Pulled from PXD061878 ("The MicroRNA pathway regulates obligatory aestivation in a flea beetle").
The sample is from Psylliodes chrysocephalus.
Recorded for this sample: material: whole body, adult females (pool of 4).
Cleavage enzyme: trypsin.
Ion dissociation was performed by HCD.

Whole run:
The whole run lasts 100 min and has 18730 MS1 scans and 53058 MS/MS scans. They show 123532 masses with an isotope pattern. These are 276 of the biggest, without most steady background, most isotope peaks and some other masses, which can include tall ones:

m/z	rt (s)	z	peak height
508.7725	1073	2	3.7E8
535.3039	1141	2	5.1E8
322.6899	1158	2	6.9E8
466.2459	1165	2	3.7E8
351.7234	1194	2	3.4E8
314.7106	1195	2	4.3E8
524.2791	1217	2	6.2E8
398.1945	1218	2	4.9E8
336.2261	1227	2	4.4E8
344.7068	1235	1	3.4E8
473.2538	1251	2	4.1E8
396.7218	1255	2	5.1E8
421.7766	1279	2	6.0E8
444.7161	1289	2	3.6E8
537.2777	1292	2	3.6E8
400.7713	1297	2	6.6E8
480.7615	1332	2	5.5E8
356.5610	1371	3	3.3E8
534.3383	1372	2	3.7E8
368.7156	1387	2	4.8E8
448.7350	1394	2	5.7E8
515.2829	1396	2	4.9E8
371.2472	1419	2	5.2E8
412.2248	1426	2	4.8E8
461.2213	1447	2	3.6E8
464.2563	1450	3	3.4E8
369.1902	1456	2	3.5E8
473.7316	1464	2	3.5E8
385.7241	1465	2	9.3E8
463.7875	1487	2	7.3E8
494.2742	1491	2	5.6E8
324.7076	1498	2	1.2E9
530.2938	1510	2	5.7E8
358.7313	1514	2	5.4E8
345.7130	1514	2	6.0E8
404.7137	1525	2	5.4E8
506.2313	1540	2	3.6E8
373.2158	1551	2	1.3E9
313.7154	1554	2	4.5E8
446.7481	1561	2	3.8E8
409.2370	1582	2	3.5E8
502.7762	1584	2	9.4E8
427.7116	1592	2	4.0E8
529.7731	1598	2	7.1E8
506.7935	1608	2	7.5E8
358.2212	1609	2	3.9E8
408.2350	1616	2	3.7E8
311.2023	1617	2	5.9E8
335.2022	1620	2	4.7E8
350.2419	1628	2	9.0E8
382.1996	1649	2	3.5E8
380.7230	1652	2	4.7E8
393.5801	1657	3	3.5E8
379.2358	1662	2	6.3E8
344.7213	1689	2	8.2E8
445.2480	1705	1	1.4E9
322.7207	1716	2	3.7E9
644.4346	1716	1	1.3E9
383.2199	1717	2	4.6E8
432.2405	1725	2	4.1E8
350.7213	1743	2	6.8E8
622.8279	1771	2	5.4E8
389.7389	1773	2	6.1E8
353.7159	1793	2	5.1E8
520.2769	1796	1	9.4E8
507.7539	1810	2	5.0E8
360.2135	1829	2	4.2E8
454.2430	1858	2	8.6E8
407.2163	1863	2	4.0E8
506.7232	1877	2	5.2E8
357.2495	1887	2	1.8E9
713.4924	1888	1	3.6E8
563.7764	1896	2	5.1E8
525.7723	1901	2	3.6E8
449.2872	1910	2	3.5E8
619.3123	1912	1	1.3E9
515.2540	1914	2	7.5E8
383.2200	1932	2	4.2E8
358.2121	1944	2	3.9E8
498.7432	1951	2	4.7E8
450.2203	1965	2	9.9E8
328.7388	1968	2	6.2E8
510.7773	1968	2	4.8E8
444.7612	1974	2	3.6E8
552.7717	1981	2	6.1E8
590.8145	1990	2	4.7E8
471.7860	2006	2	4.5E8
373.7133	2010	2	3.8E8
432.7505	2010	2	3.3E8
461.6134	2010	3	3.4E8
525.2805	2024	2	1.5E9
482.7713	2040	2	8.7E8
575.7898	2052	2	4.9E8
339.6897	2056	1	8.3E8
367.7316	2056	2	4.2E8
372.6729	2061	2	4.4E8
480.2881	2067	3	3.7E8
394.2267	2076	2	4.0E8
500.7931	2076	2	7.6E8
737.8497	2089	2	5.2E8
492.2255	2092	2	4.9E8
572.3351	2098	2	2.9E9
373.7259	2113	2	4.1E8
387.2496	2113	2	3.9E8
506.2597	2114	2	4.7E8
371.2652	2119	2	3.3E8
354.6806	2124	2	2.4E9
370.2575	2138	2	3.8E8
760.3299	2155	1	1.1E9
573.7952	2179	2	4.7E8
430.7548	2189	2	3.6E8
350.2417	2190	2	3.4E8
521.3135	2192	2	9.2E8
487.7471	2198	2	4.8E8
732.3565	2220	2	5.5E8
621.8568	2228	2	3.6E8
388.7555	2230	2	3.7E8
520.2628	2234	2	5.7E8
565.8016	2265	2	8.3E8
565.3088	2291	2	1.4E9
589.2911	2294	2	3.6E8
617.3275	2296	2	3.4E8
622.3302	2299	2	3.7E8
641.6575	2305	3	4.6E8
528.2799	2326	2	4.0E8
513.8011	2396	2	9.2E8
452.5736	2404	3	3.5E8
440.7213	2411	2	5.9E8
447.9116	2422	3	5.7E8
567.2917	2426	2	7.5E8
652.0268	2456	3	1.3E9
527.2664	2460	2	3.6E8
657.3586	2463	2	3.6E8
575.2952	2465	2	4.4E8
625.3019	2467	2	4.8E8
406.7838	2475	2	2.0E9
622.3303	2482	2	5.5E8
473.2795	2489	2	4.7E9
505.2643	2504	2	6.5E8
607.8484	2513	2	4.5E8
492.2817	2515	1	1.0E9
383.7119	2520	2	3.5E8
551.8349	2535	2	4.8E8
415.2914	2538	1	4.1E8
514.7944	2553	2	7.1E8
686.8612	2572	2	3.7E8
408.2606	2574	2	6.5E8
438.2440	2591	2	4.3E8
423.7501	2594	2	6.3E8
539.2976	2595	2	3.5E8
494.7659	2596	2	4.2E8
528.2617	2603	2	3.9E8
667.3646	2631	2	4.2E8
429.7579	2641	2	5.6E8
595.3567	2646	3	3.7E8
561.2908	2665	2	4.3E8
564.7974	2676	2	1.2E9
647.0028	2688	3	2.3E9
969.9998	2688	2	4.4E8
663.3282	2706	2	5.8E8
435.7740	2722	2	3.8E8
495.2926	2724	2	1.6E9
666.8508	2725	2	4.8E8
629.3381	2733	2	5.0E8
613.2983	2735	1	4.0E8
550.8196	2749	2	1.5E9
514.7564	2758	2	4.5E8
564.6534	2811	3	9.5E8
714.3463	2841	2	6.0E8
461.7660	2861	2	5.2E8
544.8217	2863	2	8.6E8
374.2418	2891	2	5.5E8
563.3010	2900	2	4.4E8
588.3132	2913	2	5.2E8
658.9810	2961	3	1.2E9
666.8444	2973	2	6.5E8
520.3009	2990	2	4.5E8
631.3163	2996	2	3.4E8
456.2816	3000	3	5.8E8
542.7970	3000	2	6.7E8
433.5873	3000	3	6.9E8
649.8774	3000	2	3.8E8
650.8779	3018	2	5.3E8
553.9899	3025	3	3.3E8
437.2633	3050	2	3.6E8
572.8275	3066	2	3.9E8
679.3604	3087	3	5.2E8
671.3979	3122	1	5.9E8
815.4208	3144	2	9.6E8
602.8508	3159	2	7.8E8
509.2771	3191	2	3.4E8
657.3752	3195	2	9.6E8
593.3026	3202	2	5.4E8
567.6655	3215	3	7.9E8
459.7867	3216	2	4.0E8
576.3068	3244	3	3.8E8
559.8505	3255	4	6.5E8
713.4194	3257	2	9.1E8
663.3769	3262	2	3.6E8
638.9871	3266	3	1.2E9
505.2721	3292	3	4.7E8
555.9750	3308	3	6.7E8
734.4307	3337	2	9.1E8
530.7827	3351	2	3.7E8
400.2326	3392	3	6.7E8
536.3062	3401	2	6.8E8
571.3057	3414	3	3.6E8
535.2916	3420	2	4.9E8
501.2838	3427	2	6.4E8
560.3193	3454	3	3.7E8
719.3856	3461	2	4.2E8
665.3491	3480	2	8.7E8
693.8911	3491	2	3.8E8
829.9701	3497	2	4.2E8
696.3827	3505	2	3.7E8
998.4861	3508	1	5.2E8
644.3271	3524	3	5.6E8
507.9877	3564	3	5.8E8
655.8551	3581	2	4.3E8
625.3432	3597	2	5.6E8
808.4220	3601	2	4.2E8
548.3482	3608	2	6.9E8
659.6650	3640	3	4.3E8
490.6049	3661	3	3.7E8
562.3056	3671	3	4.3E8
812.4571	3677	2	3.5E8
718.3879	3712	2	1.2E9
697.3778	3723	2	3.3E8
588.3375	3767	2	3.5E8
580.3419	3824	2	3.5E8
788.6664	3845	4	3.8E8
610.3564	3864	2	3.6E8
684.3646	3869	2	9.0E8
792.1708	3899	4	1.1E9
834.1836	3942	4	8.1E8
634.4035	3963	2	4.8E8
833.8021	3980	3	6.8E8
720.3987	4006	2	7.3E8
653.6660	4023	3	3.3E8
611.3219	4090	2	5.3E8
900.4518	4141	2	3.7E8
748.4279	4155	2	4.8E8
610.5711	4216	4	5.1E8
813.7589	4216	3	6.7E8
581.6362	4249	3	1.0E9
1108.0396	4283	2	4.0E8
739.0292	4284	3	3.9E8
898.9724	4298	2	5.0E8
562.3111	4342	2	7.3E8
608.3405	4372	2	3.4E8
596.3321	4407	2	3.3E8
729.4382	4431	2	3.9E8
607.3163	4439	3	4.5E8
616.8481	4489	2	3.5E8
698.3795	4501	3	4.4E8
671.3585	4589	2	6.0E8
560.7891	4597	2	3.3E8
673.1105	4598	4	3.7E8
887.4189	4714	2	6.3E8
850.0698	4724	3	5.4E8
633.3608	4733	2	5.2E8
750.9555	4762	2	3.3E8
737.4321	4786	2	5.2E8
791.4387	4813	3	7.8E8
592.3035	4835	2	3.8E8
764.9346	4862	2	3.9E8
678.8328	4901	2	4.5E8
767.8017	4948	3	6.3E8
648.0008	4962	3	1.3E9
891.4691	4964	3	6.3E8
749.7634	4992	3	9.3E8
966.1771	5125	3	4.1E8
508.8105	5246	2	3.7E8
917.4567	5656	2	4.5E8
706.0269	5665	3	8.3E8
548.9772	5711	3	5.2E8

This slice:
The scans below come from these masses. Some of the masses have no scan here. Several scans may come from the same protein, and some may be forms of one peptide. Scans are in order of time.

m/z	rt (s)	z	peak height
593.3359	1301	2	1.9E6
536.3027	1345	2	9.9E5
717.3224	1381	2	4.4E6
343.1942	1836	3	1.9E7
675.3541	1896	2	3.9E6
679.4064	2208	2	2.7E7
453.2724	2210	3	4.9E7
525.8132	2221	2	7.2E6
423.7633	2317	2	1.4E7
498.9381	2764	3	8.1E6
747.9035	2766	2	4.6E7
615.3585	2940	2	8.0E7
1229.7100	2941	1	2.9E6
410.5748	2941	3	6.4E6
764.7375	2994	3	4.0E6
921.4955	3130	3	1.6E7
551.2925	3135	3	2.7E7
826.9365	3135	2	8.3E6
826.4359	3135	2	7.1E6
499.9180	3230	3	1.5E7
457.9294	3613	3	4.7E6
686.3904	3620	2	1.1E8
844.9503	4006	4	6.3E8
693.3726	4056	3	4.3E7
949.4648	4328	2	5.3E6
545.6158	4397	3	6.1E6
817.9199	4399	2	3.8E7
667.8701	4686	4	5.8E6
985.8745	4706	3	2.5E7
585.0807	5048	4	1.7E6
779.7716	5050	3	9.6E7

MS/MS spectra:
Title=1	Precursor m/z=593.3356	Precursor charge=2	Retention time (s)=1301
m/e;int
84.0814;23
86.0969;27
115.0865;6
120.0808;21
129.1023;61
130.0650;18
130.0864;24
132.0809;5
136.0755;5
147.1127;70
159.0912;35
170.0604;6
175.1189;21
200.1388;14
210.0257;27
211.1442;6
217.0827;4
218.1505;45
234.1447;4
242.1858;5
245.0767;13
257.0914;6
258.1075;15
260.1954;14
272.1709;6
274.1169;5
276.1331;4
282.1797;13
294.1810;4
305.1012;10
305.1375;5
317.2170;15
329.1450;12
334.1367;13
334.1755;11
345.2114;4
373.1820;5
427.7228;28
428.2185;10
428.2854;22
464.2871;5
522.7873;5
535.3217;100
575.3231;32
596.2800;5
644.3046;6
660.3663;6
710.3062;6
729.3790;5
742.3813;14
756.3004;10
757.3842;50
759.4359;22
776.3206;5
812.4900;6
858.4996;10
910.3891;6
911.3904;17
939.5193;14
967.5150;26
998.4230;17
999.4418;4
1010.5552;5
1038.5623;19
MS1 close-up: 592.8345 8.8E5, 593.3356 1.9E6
Fragment matches:
147.1127,y1
218.1505,y2
428.2854,y4
812.4900,y8
535.3217,y10^2+
217.0827,b2
373.1820,b3
644.3046,b6
757.3842,b7
427.7228,b8^2+
967.5150,b9
1038.5623,b10
129.1023,y1-H2O
130.0864,y1-NH3
200.1388,y2-H2O
211.1442,LP internal
282.1797,PLA internal
84.0814,imm K-NH3
86.0969,imm L/I
Peptide call: DTRPSSLPLAK isolated at M+1 99%
Source protein: Phosphoacetylglucosamine mutase (PSYICH_LOCUS7541, A0A9P0CVJ6)

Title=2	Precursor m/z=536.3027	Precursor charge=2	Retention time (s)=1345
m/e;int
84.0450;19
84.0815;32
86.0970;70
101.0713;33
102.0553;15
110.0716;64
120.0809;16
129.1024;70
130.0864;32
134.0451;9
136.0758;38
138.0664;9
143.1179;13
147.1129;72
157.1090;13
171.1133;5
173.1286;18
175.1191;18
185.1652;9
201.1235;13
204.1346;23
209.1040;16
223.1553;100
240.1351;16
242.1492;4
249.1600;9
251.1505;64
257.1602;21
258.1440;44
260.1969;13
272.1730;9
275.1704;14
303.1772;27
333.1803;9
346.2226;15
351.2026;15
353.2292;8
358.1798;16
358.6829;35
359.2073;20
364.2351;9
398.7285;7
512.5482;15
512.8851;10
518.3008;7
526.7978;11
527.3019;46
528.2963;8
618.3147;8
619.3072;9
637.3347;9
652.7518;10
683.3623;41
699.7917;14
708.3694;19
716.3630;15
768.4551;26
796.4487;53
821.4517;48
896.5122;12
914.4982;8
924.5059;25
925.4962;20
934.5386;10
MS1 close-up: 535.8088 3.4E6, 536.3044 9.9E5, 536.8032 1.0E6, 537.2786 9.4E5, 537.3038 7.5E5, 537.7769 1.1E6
Fragment matches:
147.1129,y1
204.1346,y2
351.2026,y3
637.3347,y7
708.3694,y8
821.4517,y9
934.5386,y10
251.1505,b2
364.2351,b3
925.4962,b10
129.1024,y1-H2O
130.0864,y1-NH3
346.2226,b3-H2O
223.1553,a2
527.3019,precursor-H2O^2+
242.1492,IAG internal
84.0815,imm K-NH3
86.0970,imm L/I
110.0716,imm H
120.0809,imm F
Peptide call: HIIAGASAFGK 99%
Source protein: Electron transfer flavoprotein subunit alpha (PSYICH_LOCUS4205, A0A9P0CMN7)

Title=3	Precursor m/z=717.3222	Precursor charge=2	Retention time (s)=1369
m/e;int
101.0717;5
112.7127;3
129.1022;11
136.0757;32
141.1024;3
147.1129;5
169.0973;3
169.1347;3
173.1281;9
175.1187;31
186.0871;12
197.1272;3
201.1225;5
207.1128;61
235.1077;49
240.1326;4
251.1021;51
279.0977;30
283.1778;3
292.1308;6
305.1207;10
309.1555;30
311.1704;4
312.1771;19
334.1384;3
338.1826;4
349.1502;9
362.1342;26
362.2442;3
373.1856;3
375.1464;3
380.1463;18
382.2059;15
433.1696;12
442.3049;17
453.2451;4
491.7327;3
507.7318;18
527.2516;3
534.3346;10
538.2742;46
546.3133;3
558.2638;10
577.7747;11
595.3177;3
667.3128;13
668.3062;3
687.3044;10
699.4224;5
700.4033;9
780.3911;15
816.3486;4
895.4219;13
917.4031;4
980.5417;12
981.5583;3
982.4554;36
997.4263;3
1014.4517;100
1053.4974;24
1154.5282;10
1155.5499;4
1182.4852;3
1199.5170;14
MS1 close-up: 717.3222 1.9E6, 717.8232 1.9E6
Fragment matches:
175.1187,y1
338.1826,y2
558.2638,y4
687.3044,y5
816.3486,y6
917.4031,y7
1014.4517,y8
507.7318,y8^2+
1199.5170,y10
235.1077,b2
292.1308,b3
997.4263,y8-NH3
1182.4852,y10-NH3
207.1128,a2
349.1502,YGQ internal
101.0717,imm Q
136.0757,imm Y
Peptide call: AYGQPTEEGYYR 99%
Source protein: Phosphoacetylglucosamine mutase (PSYICH_LOCUS7541, A0A9P0CVJ6)
Probably mixed in: DYTASDLEPEHR/2 at m/z 716.82, with b2 279.0977, y2 312.1771, b3 380.1463, y4 538.2742, y5 667.3128, y7 895.4219, y8 982.4554, y9 1053.4974

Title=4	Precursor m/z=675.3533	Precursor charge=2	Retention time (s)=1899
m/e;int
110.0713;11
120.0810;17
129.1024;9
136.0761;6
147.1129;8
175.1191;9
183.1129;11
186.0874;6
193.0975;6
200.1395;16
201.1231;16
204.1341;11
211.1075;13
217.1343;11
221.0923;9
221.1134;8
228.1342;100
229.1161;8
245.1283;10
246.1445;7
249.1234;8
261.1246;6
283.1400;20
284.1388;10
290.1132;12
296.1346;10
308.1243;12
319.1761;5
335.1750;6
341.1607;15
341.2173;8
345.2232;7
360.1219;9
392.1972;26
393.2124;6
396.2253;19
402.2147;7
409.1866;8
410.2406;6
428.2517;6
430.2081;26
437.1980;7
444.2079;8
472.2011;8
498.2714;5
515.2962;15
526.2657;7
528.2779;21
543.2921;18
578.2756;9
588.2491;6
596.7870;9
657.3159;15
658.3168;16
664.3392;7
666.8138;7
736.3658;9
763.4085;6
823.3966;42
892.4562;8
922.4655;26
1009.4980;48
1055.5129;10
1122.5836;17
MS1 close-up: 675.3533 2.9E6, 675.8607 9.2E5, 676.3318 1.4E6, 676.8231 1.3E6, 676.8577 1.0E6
Fragment matches:
147.1129,y1
736.3658,y7
823.3966,y8
922.4655,y9
1009.4980,y10
1122.5836,y11
228.1342,b2
341.2173,b3
428.2517,b4
129.1024,y1-H2O
211.1075,b2-NH3
410.2406,b4-H2O
200.1395,a2
Peptide call: LNISVSC(cam)TATGVK 90%
Source protein: Phosphoacetylglucosamine mutase (PSYICH_LOCUS7541, A0A9P0CVJ6)

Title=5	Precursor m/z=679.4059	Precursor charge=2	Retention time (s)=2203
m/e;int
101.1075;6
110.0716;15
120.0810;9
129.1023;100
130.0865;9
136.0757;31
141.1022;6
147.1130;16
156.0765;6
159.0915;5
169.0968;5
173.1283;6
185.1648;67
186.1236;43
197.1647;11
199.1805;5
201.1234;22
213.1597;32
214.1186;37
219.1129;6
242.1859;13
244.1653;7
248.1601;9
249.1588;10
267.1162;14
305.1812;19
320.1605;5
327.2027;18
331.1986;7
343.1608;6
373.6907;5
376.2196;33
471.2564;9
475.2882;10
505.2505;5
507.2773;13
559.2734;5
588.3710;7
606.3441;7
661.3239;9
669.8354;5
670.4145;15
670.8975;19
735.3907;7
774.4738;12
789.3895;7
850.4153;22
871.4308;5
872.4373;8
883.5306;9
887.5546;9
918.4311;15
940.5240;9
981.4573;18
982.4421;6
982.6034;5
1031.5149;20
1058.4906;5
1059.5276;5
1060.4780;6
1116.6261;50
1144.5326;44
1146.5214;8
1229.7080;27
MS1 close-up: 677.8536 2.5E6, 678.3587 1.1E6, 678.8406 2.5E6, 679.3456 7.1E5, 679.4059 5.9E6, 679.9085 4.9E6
Fragment matches:
147.1130,y1
248.1601,y2
305.1812,y3
376.2196,y4
475.2882,y5
588.3710,y6
774.4738,y8
887.5546,y9
1116.6261,y12
1229.7080,y13
242.1859,b2
471.2564,b5
883.5306,b9
982.6034,b10
129.1023,y1-H2O
130.0865,y1-NH3
670.4145,y7-NH3
101.1075,a1
670.8975,precursor-NH3^2+
343.1608,LGGD internal
Peptide call: KLGGDISVLVAGTK 99%
Source protein: Electron transfer flavoprotein subunit alpha (PSYICH_LOCUS4205, A0A9P0CMN7)
Probably mixed in: NVIIEQSWGSPK/2 at m/z 679.36, with b2 214.1186, y2 244.1653, b3 327.2027, y3 331.1986, y7 789.3895, y8 918.4311, y9 1031.5149

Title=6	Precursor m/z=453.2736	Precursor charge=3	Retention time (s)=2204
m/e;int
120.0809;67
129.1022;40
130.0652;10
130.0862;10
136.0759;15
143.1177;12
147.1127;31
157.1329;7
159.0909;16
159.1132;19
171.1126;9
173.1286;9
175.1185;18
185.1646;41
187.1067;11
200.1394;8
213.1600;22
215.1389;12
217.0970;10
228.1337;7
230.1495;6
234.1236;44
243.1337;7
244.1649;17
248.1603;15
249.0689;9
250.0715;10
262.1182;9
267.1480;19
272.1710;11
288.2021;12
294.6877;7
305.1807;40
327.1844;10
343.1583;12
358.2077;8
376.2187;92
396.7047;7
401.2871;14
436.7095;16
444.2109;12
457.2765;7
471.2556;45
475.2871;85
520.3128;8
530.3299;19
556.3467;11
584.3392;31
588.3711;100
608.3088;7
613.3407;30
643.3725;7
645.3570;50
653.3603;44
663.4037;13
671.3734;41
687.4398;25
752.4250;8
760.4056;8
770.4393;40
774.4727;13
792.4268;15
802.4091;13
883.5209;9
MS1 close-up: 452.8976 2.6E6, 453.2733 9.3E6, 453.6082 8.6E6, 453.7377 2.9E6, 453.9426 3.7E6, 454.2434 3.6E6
The same neutral mass as scan 5, at another charge and at about the same time. Recurring here: scan 5's b9, y1, y2, y3, y4, y5, y6 and y8.
Fragment matches:
147.1127,y1
248.1603,y2
305.1807,y3
376.2187,y4
475.2871,y5
588.3711,y6
294.6877,y6^2+
687.4398,y7
774.4727,y8
471.2556,b5
584.3392,b6
671.3734,b7
770.4393,b8
883.5209,b9
129.1022,y1-H2O
130.0862,y1-NH3
230.1495,y2-H2O
358.2077,y4-H2O
457.2765,y5-H2O
653.3603,b7-H2O
327.1844,b7-H2O^2+
752.4250,b8-H2O
556.3467,a6
643.3725,a7
143.1177,LG-CO internal
159.1132,SV-CO internal
171.1126,LG internal
185.1646,VL-CO internal
187.1067,SV internal
213.1600,VL internal
228.1337,LGG internal
343.1583,LGGD internal
Peptide call: KLGGDISVLVAGTK 99%
Source protein: Electron transfer flavoprotein subunit alpha (PSYICH_LOCUS4205, A0A9P0CMN7)
Probably mixed in: NFDEILR/2 at m/z 453.74, with y1 175.1185, b2 262.1182, y2 288.2021, y3 401.2871, y4 530.3299, y5 645.3570, y6 792.4268

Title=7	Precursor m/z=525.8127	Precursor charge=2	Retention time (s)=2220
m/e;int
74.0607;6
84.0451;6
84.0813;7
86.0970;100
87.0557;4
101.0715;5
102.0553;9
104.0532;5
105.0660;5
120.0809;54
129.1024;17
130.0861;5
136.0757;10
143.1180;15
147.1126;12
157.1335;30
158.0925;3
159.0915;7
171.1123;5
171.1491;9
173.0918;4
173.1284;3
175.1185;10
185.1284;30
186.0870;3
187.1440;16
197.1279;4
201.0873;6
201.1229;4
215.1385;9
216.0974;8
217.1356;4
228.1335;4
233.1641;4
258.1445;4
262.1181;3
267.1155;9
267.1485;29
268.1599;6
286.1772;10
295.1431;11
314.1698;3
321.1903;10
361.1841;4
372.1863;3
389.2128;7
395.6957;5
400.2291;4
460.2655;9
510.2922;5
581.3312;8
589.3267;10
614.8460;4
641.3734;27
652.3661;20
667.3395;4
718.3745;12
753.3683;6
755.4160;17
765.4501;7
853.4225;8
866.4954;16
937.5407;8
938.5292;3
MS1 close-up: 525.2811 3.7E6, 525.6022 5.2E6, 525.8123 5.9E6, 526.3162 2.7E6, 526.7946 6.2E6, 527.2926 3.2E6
Fragment matches:
147.1126,y1
510.2922,y4
581.3312,y5
652.3661,y6
765.4501,y7
866.4954,y8
937.5407,y9
185.1284,b2
286.1772,b3
129.1024,y1-H2O
130.0861,y1-NH3
460.2655,y9-H2O^2+
157.1335,a2
74.0607,imm T
84.0813,imm K-NH3
86.0970,imm L/I
136.0757,imm Y
Peptide call: IATLAASYLK 99%
Source protein: Phosphoacetylglucosamine mutase (PSYICH_LOCUS7541, A0A9P0CVJ6)

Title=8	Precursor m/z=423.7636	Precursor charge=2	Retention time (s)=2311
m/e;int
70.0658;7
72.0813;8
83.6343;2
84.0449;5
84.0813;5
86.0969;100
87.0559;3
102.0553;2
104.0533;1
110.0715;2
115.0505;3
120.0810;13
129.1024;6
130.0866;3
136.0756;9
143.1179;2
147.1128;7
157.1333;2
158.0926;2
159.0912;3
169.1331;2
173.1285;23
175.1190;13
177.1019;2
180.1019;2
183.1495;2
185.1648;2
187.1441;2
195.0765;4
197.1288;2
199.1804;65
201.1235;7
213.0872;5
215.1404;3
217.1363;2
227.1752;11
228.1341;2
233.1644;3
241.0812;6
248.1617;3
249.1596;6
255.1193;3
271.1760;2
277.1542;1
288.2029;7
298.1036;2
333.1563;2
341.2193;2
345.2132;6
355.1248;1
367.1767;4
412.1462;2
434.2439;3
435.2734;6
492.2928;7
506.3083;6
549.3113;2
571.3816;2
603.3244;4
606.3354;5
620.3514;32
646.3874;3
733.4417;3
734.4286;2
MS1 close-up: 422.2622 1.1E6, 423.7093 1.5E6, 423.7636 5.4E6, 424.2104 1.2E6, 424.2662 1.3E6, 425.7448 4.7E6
Fragment matches:
175.1190,y1
288.2029,y2
435.2734,y3
506.3083,y4
620.3514,y5
733.4417,y6
227.1752,b2
341.2193,b3
158.0926,y1-NH3
271.1760,y2-NH3
603.3244,y5-NH3
199.1804,a2
228.1341,IN internal
333.1563,NAF internal
86.0969,imm L/I
87.0559,imm N
120.0810,imm F
Peptide call: LINAFLR 99%
Source protein: Phosphoacetylglucosamine mutase (PSYICH_LOCUS7541, A0A9P0CVJ6)

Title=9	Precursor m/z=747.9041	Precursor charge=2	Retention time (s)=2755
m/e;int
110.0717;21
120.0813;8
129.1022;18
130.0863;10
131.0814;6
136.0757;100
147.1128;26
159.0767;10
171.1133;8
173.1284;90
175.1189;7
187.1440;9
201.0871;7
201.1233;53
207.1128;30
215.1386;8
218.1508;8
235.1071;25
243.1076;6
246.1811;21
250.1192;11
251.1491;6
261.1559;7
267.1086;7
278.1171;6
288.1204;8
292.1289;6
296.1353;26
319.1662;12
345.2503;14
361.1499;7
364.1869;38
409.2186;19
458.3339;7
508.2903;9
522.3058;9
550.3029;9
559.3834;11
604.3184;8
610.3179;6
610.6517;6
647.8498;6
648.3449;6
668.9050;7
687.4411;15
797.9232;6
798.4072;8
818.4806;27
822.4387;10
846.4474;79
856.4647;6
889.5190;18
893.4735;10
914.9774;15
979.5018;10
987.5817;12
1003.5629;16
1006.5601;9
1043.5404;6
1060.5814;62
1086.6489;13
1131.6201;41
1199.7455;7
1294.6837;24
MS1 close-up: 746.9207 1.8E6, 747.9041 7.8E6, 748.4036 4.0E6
Fragment matches:
147.1128,y1
246.1811,y2
345.2503,y3
458.3339,y4
559.3834,y5
687.4411,y6
818.4806,y7
889.5190,y8
1003.5629,y9
1060.5814,y10
1131.6201,y11
1294.6837,y12
647.8498,y12^2+
201.1233,b2
364.1869,b3
129.1022,y1-H2O
130.0863,y1-NH3
173.1284,a2
187.1440,TL-CO internal
207.1128,YA-CO internal
215.1386,TL internal
235.1071,YA internal
243.1076,AGN internal
292.1289,YAG internal
136.0757,imm Y
Peptide call: SIYAGNAMQTLVVK 99%
Source protein: Electron transfer flavoprotein subunit alpha (PSYICH_LOCUS4205, A0A9P0CMN7)
Probably mixed in: SAHLVSAGLATLLNK/2 at m/z 747.94, with b2 159.0767, y2 261.1559, b3 296.1353, b4 409.2186, b5 508.2903, y10 987.5817, y11 1086.6489

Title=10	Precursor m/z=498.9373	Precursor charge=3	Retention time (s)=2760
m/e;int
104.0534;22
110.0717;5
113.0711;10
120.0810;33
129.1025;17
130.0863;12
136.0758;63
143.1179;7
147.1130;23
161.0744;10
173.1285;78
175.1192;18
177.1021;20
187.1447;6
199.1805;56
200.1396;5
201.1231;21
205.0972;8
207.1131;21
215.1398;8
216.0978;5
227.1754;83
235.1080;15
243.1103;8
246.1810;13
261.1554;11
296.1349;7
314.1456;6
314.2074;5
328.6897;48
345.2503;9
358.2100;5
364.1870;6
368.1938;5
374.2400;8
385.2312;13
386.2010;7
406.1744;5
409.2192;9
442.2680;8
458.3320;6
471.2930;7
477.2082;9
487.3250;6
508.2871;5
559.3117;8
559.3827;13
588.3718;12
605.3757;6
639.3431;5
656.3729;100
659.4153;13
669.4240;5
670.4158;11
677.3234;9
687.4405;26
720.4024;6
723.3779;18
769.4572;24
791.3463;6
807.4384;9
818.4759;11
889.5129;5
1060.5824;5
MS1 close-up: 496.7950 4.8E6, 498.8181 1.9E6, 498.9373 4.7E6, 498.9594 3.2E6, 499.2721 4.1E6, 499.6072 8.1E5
Same neutral mass as scan 9, in a different charge state and at about the same time. Shared peaks include scan 9's y2, y3, y4, y5, y6, y7, y8 and y10.
Fragment matches:
147.1130,y1
246.1810,y2
345.2503,y3
173.1285,y3^2+
458.3320,y4
559.3827,y5
687.4405,y6
818.4759,y7
889.5129,y8
1060.5824,y10
201.1231,b2
364.1870,b3
677.3234,b7
129.1025,y1-H2O
130.0863,y1-NH3
669.4240,y6-H2O
670.4158,y6-NH3
791.3463,b8-NH3
243.1103,AGN internal
314.1456,AGNA internal
314.2074,TLV internal
406.1744,YAGN internal
442.2680,QTLV internal
104.0534,imm M
136.0758,imm Y
Peptide call: SIYAGNAMQTLVVK 99%
Source protein: Electron transfer flavoprotein subunit alpha (PSYICH_LOCUS4205, A0A9P0CMN7)
Probably mixed in: SAHLVSAGLATLLNK/3 at m/z 498.96, with y2 261.1554, b3 296.1349, y3 374.2400, b4 409.2192, y4 487.3250, b5 508.2871, y5 588.3718, b8 723.3779

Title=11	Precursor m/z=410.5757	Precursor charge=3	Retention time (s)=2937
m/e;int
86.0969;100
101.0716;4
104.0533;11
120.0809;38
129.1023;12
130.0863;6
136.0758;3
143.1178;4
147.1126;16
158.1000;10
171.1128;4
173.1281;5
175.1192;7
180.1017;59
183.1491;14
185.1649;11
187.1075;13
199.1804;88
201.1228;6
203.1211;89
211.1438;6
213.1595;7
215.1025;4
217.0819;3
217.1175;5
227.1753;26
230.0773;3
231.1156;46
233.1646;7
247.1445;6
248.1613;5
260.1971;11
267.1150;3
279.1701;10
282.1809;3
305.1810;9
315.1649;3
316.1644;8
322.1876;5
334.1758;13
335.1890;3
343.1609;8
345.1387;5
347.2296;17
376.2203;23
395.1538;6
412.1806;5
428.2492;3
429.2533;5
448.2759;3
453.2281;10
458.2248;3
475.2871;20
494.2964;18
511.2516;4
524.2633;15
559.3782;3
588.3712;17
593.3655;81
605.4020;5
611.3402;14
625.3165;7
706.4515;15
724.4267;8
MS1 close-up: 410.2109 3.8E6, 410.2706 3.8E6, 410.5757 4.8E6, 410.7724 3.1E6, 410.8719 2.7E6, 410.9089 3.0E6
Relative to scan 5, the neutral mass is about 128.09 Da lighter. Recurring here: that scan's y1, y2, y3, y4, y5 and y6. Shifted by that mass: scan 5's b5 to 343.1609 (b4 here).
Fragment matches:
147.1126,y1
248.1613,y2
305.1810,y3
376.2203,y4
475.2871,y5
588.3712,y6
171.1128,b2
343.1609,b4
129.1023,y1-H2O
130.0863,y1-NH3
180.1017,y4-NH3^2+
143.1178,a2
315.1649,a4
230.0773,GGD internal
86.0969,imm L/I
Peptide call: LGGDISVLVAGTK 99%
Source protein: Electron transfer flavoprotein subunit alpha (PSYICH_LOCUS4205, A0A9P0CMN7)

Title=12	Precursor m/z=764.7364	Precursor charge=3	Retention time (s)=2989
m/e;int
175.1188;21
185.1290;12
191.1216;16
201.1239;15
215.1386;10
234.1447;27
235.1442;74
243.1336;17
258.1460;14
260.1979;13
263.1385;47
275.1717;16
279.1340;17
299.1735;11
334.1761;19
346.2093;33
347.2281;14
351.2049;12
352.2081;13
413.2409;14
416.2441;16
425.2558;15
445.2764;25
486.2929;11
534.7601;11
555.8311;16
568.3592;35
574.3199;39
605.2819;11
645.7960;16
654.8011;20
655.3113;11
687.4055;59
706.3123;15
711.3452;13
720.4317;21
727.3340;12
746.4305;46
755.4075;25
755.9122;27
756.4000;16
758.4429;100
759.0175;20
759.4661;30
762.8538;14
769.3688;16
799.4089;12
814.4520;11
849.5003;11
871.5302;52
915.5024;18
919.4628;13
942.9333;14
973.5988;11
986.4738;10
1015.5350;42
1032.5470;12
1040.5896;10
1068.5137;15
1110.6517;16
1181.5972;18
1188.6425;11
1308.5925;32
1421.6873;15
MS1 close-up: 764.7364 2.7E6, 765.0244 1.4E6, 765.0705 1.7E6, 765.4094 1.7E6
Fragment matches:
275.1717,y2
346.2093,y3
445.2764,y4
574.3199,y5
687.4055,y6
758.4429,y7
871.5302,y8
915.5024,y17^2+
1015.5350,y19^2+
263.1385,b2
334.1761,b3
1308.5925,b12
654.8011,b12^2+
1421.6873,b13
711.3452,b13^2+
258.1460,y2-NH3
645.7960,b12-H2O^2+
235.1442,a2
185.1290,LA internal
215.1386,EL-CO internal
243.1336,EL internal
299.1735,VAQ internal
413.2409,AIEV internal
Peptide call: VYAEAATKEDTELLAIEVAQK 99%
Source protein: Phosphoacetylglucosamine mutase (PSYICH_LOCUS7541, A0A9P0CVJ6)
Probably mixed in: ASC(cam)VHTLADLLISK/2 at m/z 764.42, with y2 234.1447, y3 347.2281, y7 759.4661, b7 769.3688, y9 973.5988, b10 1068.5137, y10 1110.6517, b11 1181.5972

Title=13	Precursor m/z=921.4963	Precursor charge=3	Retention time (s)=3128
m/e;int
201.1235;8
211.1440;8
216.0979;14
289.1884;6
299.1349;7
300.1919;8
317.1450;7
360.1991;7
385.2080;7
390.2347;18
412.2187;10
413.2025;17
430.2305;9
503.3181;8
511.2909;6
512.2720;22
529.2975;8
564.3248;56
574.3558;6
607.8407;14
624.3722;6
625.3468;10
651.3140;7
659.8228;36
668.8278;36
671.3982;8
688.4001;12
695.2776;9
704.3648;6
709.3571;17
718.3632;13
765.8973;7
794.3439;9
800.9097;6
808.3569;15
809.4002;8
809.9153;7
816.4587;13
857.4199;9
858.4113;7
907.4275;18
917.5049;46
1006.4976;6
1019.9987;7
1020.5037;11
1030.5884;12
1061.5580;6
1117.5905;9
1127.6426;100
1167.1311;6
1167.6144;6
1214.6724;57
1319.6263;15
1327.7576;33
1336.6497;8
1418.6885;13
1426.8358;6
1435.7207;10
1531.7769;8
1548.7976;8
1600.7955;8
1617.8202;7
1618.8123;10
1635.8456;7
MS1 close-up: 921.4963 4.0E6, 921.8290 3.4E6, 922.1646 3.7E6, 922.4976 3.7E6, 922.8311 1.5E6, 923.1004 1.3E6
Fragment matches:
289.1884,y3
390.2347,y4
503.3181,y5
574.3558,y6
688.4001,y7
816.4587,y8
917.5049,y9
1030.5884,y10
1127.6426,y11
564.3248,y11^2+
1214.6724,y12
607.8407,y12^2+
1327.7576,y13
1426.8358,y14
1117.5905,y21^2+
1167.1311,y22^2+
216.0979,b2
317.1450,b3
430.2305,b4
529.2975,b5
1336.6497,b12
668.8278,b12^2+
1435.7207,b13
718.3632,b13^2+
1548.7976,b14
1635.8456,b15
201.1235,y2-NH3
299.1349,b3-H2O
412.2187,b4-H2O
413.2025,b4-NH3
511.2909,b5-H2O
512.2720,b5-NH3
624.3722,b6-H2O
1319.6263,b12-NH3
659.8228,b12-H2O^2+
1418.6885,b13-NH3
709.3571,b13-H2O^2+
1531.7769,b14-NH3
765.8973,b14-H2O^2+
1617.8202,b15-H2O
1618.8123,b15-NH3
211.1440,PI internal
300.1919,VLS internal
Peptide call: QSTLVIAEHNNEVLSPITQNAITAAK 99%
Source protein: Electron transfer flavoprotein subunit alpha (PSYICH_LOCUS4205, A0A9P0CMN7)

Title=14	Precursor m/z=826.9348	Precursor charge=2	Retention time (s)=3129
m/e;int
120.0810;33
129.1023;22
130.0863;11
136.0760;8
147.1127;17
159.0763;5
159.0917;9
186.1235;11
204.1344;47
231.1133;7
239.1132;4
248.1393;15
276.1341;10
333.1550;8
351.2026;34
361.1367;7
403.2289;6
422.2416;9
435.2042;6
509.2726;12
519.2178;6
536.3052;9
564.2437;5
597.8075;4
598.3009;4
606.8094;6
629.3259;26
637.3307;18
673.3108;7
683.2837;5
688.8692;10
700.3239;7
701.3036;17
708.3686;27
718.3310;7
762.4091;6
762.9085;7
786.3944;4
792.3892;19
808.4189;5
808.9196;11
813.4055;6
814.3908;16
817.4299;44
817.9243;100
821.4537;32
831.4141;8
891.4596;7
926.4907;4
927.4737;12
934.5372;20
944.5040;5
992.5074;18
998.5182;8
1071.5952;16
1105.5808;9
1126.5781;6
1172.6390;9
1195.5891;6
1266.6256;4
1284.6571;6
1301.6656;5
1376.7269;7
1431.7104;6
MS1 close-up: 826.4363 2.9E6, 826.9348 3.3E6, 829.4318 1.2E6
Fragment matches:
147.1127,y1
204.1344,y2
351.2026,y3
422.2416,y4
509.2726,y5
637.3307,y7
708.3686,y8
821.4537,y9
934.5372,y10
1071.5952,y11
536.3052,y11^2+
1172.6390,y12
1376.7269,y14
688.8692,y14^2+
762.4091,y15^2+
276.1341,b2
333.1550,b3
718.3310,b6
831.4141,b7
944.5040,b8
1301.6656,b13
129.1023,y1-H2O
130.0863,y1-NH3
186.1235,y2-H2O
564.2437,b5-NH3
700.3239,b6-H2O
701.3036,b6-NH3
813.4055,b7-H2O
814.3908,b7-NH3
926.4907,b8-H2O
927.4737,b8-NH3
998.5182,b9-NH3
1126.5781,b11-NH3
606.8094,b12-H2O^2+
1431.7104,b14-NH3
248.1393,a2
817.4299,precursor-H2O^2+
817.9243,precursor-NH3^2+
159.0763,AS internal
239.1132,TH internal
120.0810,imm F
762.9085,y15^2+ M+1
Peptide call: QFGFTHIIAGASAFGK isolated at M+1 99%
Source protein: Electron transfer flavoprotein subunit alpha (PSYICH_LOCUS4205, A0A9P0CMN7)

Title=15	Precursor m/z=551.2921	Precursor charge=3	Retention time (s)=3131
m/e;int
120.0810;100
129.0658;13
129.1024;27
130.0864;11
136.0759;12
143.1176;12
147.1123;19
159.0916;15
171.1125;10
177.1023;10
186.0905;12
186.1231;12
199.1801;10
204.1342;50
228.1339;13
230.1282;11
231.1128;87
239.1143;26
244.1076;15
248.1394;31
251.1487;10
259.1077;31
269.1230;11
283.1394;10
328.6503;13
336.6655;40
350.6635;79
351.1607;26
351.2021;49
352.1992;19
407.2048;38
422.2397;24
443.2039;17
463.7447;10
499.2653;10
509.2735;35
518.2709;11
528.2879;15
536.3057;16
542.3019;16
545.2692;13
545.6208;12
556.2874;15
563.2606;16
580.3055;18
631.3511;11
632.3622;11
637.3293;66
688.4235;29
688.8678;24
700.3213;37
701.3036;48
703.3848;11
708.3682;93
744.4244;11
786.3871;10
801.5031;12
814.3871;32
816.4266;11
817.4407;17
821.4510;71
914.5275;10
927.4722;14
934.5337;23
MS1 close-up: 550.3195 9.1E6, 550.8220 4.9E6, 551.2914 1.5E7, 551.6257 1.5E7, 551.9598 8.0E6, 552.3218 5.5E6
Against scan 2, this peptide measures about 580.26 Da heavier. The peaks in common include scan 2's y1, y2, y3, y7, y8, y9 and y10.
Fragment matches:
147.1123,y1
204.1342,y2
351.2021,y3
422.2397,y4
509.2735,y5
580.3055,y6
637.3293,y7
708.3682,y8
821.4510,y9
934.5337,y10
536.3057,y11^2+
688.8678,y14^2+
129.1024,y1-H2O
130.0864,y1-NH3
186.1231,y2-H2O
259.1077,b2-NH3
563.2606,b5-H2O
700.3213,b6-H2O
701.3036,b6-NH3
350.6635,b6-H2O^2+
814.3871,b7-NH3
407.2048,b7-H2O^2+
927.4722,b8-NH3
463.7447,b8-H2O^2+
499.2653,b9-H2O^2+
248.1394,a2
545.6208,precursor-NH3^3+
129.0658,AG internal
239.1143,TH internal
251.1487,HI internal
352.1992,THI internal
443.2039,GFTH internal
120.0810,imm F
Peptide call: QFGFTHIIAGASAFGK 99%
Source protein: Electron transfer flavoprotein subunit alpha (PSYICH_LOCUS4205, A0A9P0CMN7)

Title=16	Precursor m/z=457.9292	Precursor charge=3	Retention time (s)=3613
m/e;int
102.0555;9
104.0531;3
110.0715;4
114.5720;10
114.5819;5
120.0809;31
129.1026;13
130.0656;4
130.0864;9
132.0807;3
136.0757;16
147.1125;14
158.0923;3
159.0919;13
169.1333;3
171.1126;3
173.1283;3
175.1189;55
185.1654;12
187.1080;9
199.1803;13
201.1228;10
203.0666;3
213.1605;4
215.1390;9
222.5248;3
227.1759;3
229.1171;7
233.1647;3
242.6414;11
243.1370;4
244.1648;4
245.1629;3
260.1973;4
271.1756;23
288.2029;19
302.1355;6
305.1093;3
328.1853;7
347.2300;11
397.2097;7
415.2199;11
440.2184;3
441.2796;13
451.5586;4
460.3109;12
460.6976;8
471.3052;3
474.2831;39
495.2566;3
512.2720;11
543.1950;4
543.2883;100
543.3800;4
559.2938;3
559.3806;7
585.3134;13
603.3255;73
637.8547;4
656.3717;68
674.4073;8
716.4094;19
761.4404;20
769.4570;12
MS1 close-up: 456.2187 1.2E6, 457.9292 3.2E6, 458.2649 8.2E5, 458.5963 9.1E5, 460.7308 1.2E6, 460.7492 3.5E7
Fragment matches:
147.1125,y1
260.1973,y2
347.2300,y3
460.3109,y4
559.3806,y5
674.4073,y6
761.4404,y7
229.1171,b2
328.1853,b3
415.2199,b4
512.2720,b5
129.1026,y1-H2O
130.0864,y1-NH3
397.2097,b4-H2O
201.1228,a2
Peptide call: LDVSPVSDVISIK 99%
Source protein: Electron transfer flavoprotein subunit alpha (PSYICH_LOCUS4205, A0A9P0CMN7)

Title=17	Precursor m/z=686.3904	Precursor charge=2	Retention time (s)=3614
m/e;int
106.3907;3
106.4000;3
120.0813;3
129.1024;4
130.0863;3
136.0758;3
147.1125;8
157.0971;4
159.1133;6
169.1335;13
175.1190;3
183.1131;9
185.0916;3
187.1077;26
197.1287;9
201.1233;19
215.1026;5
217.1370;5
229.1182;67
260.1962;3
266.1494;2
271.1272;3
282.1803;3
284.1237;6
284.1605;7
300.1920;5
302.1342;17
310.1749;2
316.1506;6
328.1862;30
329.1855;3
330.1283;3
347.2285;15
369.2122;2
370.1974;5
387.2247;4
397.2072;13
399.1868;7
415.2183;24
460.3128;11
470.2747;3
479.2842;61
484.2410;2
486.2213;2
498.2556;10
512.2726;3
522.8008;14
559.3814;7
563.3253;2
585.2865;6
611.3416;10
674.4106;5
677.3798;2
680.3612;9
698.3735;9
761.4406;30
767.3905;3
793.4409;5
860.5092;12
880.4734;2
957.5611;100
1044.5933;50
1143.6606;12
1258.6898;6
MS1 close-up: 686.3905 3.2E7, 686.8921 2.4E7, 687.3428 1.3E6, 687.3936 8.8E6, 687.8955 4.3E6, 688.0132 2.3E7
Same neutral mass as scan 16, in a different charge state and at about the same time. The peaks in common include scan 16's b5, y1, y2, y3, y4, y5, y6 and y7.
Fragment matches:
147.1125,y1
260.1962,y2
347.2285,y3
460.3128,y4
559.3814,y5
674.4106,y6
761.4406,y7
860.5092,y8
957.5611,y9
479.2842,y9^2+
1044.5933,y10
522.8008,y10^2+
1143.6606,y11
1258.6898,y12
229.1182,b2
328.1862,b3
415.2183,b4
512.2726,b5
611.3416,b6
698.3735,b7
129.1024,y1-H2O
130.0863,y1-NH3
470.2747,y9-H2O^2+
563.3253,y11-H2O^2+
310.1749,b3-H2O
397.2072,b4-H2O
680.3612,b7-H2O
201.1233,a2
300.1920,a3
387.2247,a4
677.3798,precursor-H2O^2+
157.0971,SP-CO internal
159.1133,VS-CO internal
169.1335,PV-CO internal
185.0916,SP internal
187.1077,VS internal
197.1287,PV internal
215.1026,DV internal
266.1494,VSP-H2O internal
284.1237,DVS-H2O internal
284.1605,VSP internal
302.1342,DVS internal
399.1868,DVSP internal
498.2556,PVSDV internal
Peptide call: LDVSPVSDVISIK 99%
Source protein: Electron transfer flavoprotein subunit alpha (PSYICH_LOCUS4205, A0A9P0CMN7)

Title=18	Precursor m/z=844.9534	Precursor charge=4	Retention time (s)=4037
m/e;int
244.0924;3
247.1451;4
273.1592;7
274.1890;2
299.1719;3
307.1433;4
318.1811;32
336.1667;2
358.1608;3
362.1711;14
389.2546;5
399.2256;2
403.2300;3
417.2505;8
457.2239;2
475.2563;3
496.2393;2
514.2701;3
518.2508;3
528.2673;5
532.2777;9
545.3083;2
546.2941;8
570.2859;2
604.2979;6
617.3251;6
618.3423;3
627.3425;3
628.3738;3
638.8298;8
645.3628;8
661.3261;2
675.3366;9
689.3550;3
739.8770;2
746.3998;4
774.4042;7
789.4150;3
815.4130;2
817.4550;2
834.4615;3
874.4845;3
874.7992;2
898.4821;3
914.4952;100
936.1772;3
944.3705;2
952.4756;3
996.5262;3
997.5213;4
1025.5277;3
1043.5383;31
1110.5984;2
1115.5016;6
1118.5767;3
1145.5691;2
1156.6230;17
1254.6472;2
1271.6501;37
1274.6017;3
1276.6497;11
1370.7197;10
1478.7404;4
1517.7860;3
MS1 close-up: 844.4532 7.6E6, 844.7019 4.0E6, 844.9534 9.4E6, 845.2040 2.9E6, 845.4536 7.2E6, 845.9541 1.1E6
Fragment matches:
307.1433,y2
815.4130,y6
952.4756,y7
1276.6497,y10
638.8298,y10^2+
689.3550,y11^2+
1478.7404,y12
739.8770,y12^2+
789.4150,y13^2+
1118.5767,y19^2+
1254.6472,y22^2+
299.1719,b3
570.2859,b6
Peptide call: AVQDGVLALSGKPIDYGIVTTPQVHYFVVC(cam)K isolated at M+2 90%
Source protein: Phosphoacetylglucosamine mutase (PSYICH_LOCUS7541, A0A9P0CVJ6)

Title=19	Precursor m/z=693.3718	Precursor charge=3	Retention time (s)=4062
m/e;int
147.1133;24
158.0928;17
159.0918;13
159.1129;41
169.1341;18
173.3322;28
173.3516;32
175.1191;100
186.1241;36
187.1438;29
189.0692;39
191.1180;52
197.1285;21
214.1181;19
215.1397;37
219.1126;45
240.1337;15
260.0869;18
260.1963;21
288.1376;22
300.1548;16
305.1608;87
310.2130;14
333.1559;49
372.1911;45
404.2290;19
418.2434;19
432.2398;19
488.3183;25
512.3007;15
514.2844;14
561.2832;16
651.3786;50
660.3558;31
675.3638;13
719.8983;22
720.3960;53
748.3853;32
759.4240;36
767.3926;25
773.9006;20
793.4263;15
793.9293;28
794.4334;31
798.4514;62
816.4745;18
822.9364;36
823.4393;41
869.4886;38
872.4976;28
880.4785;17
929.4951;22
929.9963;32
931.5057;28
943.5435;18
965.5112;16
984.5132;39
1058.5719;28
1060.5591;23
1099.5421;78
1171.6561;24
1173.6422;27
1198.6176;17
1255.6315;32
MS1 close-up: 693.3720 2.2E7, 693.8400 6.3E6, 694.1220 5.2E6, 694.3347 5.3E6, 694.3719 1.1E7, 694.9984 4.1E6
Fragment matches:
147.1133,y1
260.1963,y2
816.4745,y7
931.5057,y8
1060.5591,y9
1173.6422,y10
651.3786,y11^2+
822.9364,y14^2+
929.4951,y16^2+
219.1126,b2
333.1559,b3
965.5112,b17^2+
191.1180,a2
305.1608,a3
823.4393,y14^2+ M+1
929.9963,y16^2+ M+1
Peptide call: FANVVDEKLEDTINEVIK isolated at M+2 99%
Source protein: Phosphoacetylglucosamine mutase (PSYICH_LOCUS7541, A0A9P0CVJ6)

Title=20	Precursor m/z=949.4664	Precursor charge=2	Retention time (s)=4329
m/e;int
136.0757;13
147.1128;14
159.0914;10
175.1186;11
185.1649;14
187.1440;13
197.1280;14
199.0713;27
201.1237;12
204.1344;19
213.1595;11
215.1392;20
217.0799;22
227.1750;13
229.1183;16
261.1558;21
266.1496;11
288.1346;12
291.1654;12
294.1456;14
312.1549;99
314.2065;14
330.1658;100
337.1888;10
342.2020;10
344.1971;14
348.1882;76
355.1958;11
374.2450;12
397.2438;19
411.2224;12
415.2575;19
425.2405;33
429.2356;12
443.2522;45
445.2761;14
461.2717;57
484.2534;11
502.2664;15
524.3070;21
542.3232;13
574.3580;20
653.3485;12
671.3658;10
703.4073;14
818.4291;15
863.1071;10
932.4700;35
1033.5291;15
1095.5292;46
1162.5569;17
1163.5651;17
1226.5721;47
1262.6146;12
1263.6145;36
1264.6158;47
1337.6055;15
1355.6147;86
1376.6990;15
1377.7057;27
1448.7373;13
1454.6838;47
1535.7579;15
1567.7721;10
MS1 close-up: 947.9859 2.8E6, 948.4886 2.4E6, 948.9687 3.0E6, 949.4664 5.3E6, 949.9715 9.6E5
Fragment matches:
147.1128,y1
204.1344,y2
291.1654,y3
348.1882,y4
461.2717,y5
574.3580,y6
703.4073,y7
818.4291,y8
932.4700,y9
1095.5292,y10
1226.5721,y11
1355.6147,y12
1454.6838,y13
1567.7721,y14
217.0799,b2
330.1658,b3
443.2522,b4
542.3232,b5
671.3658,b6
1337.6055,y12-H2O
199.0713,b2-H2O
312.1549,b3-H2O
425.2405,b4-H2O
524.3070,b5-H2O
653.3485,b6-H2O
415.2575,a4
185.1649,LV-CO internal
201.1237,SL internal
213.1595,LV internal
227.1750,LL internal
229.1183,VE internal
314.2065,SLL internal
342.2020,LVE internal
136.0757,imm Y
Peptide call: ESLLVEMYNDEIIGSGK isolated at M+1 99%
Source protein: Phosphoacetylglucosamine mutase (PSYICH_LOCUS7541, A0A9P0CVJ6)

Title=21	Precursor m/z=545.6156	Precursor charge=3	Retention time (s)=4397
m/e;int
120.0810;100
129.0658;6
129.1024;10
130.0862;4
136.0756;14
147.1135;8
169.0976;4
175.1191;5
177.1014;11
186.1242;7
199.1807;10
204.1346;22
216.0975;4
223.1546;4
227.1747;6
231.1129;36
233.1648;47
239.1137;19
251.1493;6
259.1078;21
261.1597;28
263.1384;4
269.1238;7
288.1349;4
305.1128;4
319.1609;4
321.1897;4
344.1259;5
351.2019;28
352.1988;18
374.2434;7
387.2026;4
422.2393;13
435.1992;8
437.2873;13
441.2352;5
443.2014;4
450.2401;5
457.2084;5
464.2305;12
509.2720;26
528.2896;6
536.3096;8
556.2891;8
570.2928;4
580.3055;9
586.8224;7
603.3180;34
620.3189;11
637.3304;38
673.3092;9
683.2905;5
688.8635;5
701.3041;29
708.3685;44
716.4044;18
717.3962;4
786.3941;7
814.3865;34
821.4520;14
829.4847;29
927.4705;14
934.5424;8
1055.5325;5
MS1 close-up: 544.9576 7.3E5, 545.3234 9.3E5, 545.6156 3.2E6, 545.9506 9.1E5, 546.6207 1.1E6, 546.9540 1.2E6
Relative to scan 15, this peptide measures about 17.03 Da lighter. The peaks in common include scan 15's y4, y5, y6, y7, y8, y9, y10 and y14^2+.
Fragment matches:
147.1135,y1
204.1346,y2
351.2019,y3
422.2393,y4
509.2720,y5
580.3055,y6
637.3304,y7
708.3685,y8
821.4520,y9
934.5424,y10
586.8224,y12^2+
688.8635,y14^2+
259.1078,b2
701.3041,b6
814.3865,b7
927.4705,b8
1055.5325,b10
129.1024,y1-H2O
130.0862,y1-NH3
186.1242,y2-H2O
683.2905,b6-H2O
231.1129,a2
288.1349,a3
673.3092,a6
786.3941,a7
129.0658,AG internal
199.1807,II-CO internal
216.0975,GAS internal
223.1546,HI-CO internal
227.1747,II internal
239.1137,TH internal
251.1493,HI internal
352.1988,THI internal
443.2014,GFTH internal
120.0810,imm F
Peptide call: (pyro)-QFGFTHIIAGASAFGK 99%
Source protein: Electron transfer flavoprotein subunit alpha (PSYICH_LOCUS4205, A0A9P0CMN7)
Probably mixed in: FLILPDMLK/2 at m/z 545.32, with b2 261.1597, b3 374.2434, y5 603.3180, y6 716.4044, y7 829.4847

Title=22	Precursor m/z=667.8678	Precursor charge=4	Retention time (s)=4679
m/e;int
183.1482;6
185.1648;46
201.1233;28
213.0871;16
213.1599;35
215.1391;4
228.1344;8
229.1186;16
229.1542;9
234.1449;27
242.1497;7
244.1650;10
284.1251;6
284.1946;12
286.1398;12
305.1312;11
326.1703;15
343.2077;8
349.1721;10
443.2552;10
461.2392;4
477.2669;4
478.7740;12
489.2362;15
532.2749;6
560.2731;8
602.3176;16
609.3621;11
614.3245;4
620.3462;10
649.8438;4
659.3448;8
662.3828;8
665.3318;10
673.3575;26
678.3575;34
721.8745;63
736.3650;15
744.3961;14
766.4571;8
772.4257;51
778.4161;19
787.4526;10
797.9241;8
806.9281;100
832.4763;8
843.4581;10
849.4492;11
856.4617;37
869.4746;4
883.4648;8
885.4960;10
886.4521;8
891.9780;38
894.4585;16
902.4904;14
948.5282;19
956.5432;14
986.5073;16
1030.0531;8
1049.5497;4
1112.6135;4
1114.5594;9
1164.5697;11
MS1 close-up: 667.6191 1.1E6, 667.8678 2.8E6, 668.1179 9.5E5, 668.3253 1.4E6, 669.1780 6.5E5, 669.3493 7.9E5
Fragment matches:
234.1449,y2
349.1721,y3
477.2669,y4
665.3318,y6
736.3650,y7
849.4492,y8
986.5073,y9
1114.5594,y10
614.3245,y11^2+
649.8438,y12^2+
678.3575,y13^2+
721.8745,y14^2+
778.4161,y15^2+
806.9281,y16^2+
856.4617,y17^2+
891.9780,y18^2+
948.5282,y19^2+
1030.0531,y20^2+
213.1599,b2
284.1946,b3
609.3621,b6
772.4257,b7
956.5432,b9
797.9241,y16-H2O^2+
883.4648,y18-NH3^2+
185.1648,a2
201.1233,IS internal
213.0871,PD internal
228.1344,AVG internal
229.1186,DL internal
242.1497,IQ internal
284.1251,APD internal
326.1703,PDL internal
489.2362,PDLY internal
602.3176,PDLYI internal
673.3575,PDLYIA internal
Peptide call: IVAPDLYIAVGISGAIQHLAGMKDSK isolated at M+1 99%
Source protein: Electron transfer flavoprotein subunit alpha (PSYICH_LOCUS4205, A0A9P0CMN7)

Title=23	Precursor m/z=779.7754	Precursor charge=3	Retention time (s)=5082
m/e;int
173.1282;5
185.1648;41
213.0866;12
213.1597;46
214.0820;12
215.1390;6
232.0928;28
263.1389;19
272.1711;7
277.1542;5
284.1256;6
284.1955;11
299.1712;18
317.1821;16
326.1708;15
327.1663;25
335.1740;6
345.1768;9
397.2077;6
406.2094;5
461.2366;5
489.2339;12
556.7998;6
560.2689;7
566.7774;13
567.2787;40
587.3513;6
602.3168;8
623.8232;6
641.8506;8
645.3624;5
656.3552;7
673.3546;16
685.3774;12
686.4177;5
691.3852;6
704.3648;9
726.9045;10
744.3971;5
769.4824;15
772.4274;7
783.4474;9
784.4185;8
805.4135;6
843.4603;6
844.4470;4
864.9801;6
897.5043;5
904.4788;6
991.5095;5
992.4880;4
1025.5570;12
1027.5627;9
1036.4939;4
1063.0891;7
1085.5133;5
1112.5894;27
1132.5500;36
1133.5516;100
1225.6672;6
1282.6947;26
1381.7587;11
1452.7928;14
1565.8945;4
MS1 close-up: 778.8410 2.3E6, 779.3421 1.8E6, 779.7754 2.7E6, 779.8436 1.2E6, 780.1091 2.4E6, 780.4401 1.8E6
Fragment matches:
335.1740,y3
406.2094,y4
656.3552,y6
784.4185,y7
897.5043,y8
1025.5570,y10
1112.5894,y11
556.7998,y11^2+
1225.6672,y12
1282.6947,y13
641.8506,y13^2+
1381.7587,y14
691.3852,y14^2+
1452.7928,y15
726.9045,y15^2+
1565.8945,y16
783.4474,y16^2+
864.9801,y17^2+
1027.5627,y20^2+
685.3774,y20^3+
1063.0891,y21^2+
213.1597,b2
284.1955,b3
772.4274,b7
185.1648,a2
284.1256,APD internal
326.1708,PDL internal
397.2077,APDL internal
489.2339,PDLY internal
602.3168,PDLYI internal
673.3546,PDLYIA internal
Peptide call: IVAPDLYIAVGISGAIQHLAGMK 99%
Source protein: Electron transfer flavoprotein subunit alpha (PSYICH_LOCUS4205, A0A9P0CMN7)

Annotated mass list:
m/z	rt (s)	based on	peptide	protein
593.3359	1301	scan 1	DTRPSSLPLAK isolated at M+1	Phosphoacetylglucosamine mutase (A0A9P0CVJ6)
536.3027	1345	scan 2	HIIAGASAFGK	Electron transfer flavoprotein subunit alpha (A0A9P0CMN7)
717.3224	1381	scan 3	AYGQPTEEGYYR	Phosphoacetylglucosamine mutase (A0A9P0CVJ6)
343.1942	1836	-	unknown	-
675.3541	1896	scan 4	LNISVSC(cam)TATGVK	Phosphoacetylglucosamine mutase (A0A9P0CVJ6)
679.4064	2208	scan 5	KLGGDISVLVAGTK	Electron transfer flavoprotein subunit alpha (A0A9P0CMN7)
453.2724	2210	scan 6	KLGGDISVLVAGTK	Electron transfer flavoprotein subunit alpha (A0A9P0CMN7)
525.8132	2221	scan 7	IATLAASYLK	Phosphoacetylglucosamine mutase (A0A9P0CVJ6)
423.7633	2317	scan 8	LINAFLR	Phosphoacetylglucosamine mutase (A0A9P0CVJ6)
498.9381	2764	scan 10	SIYAGNAMQTLVVK	Electron transfer flavoprotein subunit alpha (A0A9P0CMN7)
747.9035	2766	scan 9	SIYAGNAMQTLVVK	Electron transfer flavoprotein subunit alpha (A0A9P0CMN7)
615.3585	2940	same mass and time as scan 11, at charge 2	LGGDISVLVAGTK	Electron transfer flavoprotein subunit alpha (A0A9P0CMN7)
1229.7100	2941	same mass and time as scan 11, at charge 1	LGGDISVLVAGTK	Electron transfer flavoprotein subunit alpha (A0A9P0CMN7)
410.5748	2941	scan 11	LGGDISVLVAGTK	Electron transfer flavoprotein subunit alpha (A0A9P0CMN7)
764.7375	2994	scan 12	VYAEAATKEDTELLAIEVAQK	Phosphoacetylglucosamine mutase (A0A9P0CVJ6)
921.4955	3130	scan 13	QSTLVIAEHNNEVLSPITQNAITAAK	Electron transfer flavoprotein subunit alpha (A0A9P0CMN7)
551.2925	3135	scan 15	QFGFTHIIAGASAFGK	Electron transfer flavoprotein subunit alpha (A0A9P0CMN7)
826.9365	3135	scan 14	QFGFTHIIAGASAFGK isolated at M+1	Electron transfer flavoprotein subunit alpha (A0A9P0CMN7)
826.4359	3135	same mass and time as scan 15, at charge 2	QFGFTHIIAGASAFGK	Electron transfer flavoprotein subunit alpha (A0A9P0CMN7)
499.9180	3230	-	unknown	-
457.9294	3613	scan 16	LDVSPVSDVISIK	Electron transfer flavoprotein subunit alpha (A0A9P0CMN7)
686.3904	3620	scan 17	LDVSPVSDVISIK	Electron transfer flavoprotein subunit alpha (A0A9P0CMN7)
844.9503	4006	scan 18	AVQDGVLALSGKPIDYGIVTTPQVHYFVVC(cam)K isolated at M+2	Phosphoacetylglucosamine mutase (A0A9P0CVJ6)
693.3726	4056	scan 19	FANVVDEKLEDTINEVIK isolated at M+2	Phosphoacetylglucosamine mutase (A0A9P0CVJ6)
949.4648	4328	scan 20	ESLLVEMYNDEIIGSGK isolated at M+1	Phosphoacetylglucosamine mutase (A0A9P0CVJ6)
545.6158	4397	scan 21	(pyro)-QFGFTHIIAGASAFGK	Electron transfer flavoprotein subunit alpha (A0A9P0CMN7)
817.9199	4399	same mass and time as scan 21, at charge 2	(pyro)-QFGFTHIIAGASAFGK	Electron transfer flavoprotein subunit alpha (A0A9P0CMN7)
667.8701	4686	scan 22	IVAPDLYIAVGISGAIQHLAGMKDSK isolated at M+1	Electron transfer flavoprotein subunit alpha (A0A9P0CMN7)
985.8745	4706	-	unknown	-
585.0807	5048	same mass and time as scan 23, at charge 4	IVAPDLYIAVGISGAIQHLAGMK	Electron transfer flavoprotein subunit alpha (A0A9P0CMN7)
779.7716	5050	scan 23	IVAPDLYIAVGISGAIQHLAGMK	Electron transfer flavoprotein subunit alpha (A0A9P0CMN7)

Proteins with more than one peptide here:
- Scans 1, 3, 4, 7, 8, 12, 18, 19 and 20: 9 peptides of Phosphoacetylglucosamine mutase (PSYICH_LOCUS7541, A0A9P0CVJ6). These scans cover residues 99-116, 134-175, 180-191, 193-199, 236-252, 309-318, 350-362 and 516-536 of its 552 residues.
- Scans 2, 5, 6, 9, 10, 11, 13, 14, 15, 16, 17, 21, 22 and 23: 9 peptides of Electron transfer flavoprotein subunit alpha (PSYICH_LOCUS4205, A0A9P0CMN7). These scans cover residues 17-56, 99-114, 124-136, 144-157 and 267-292 of its 328 residues.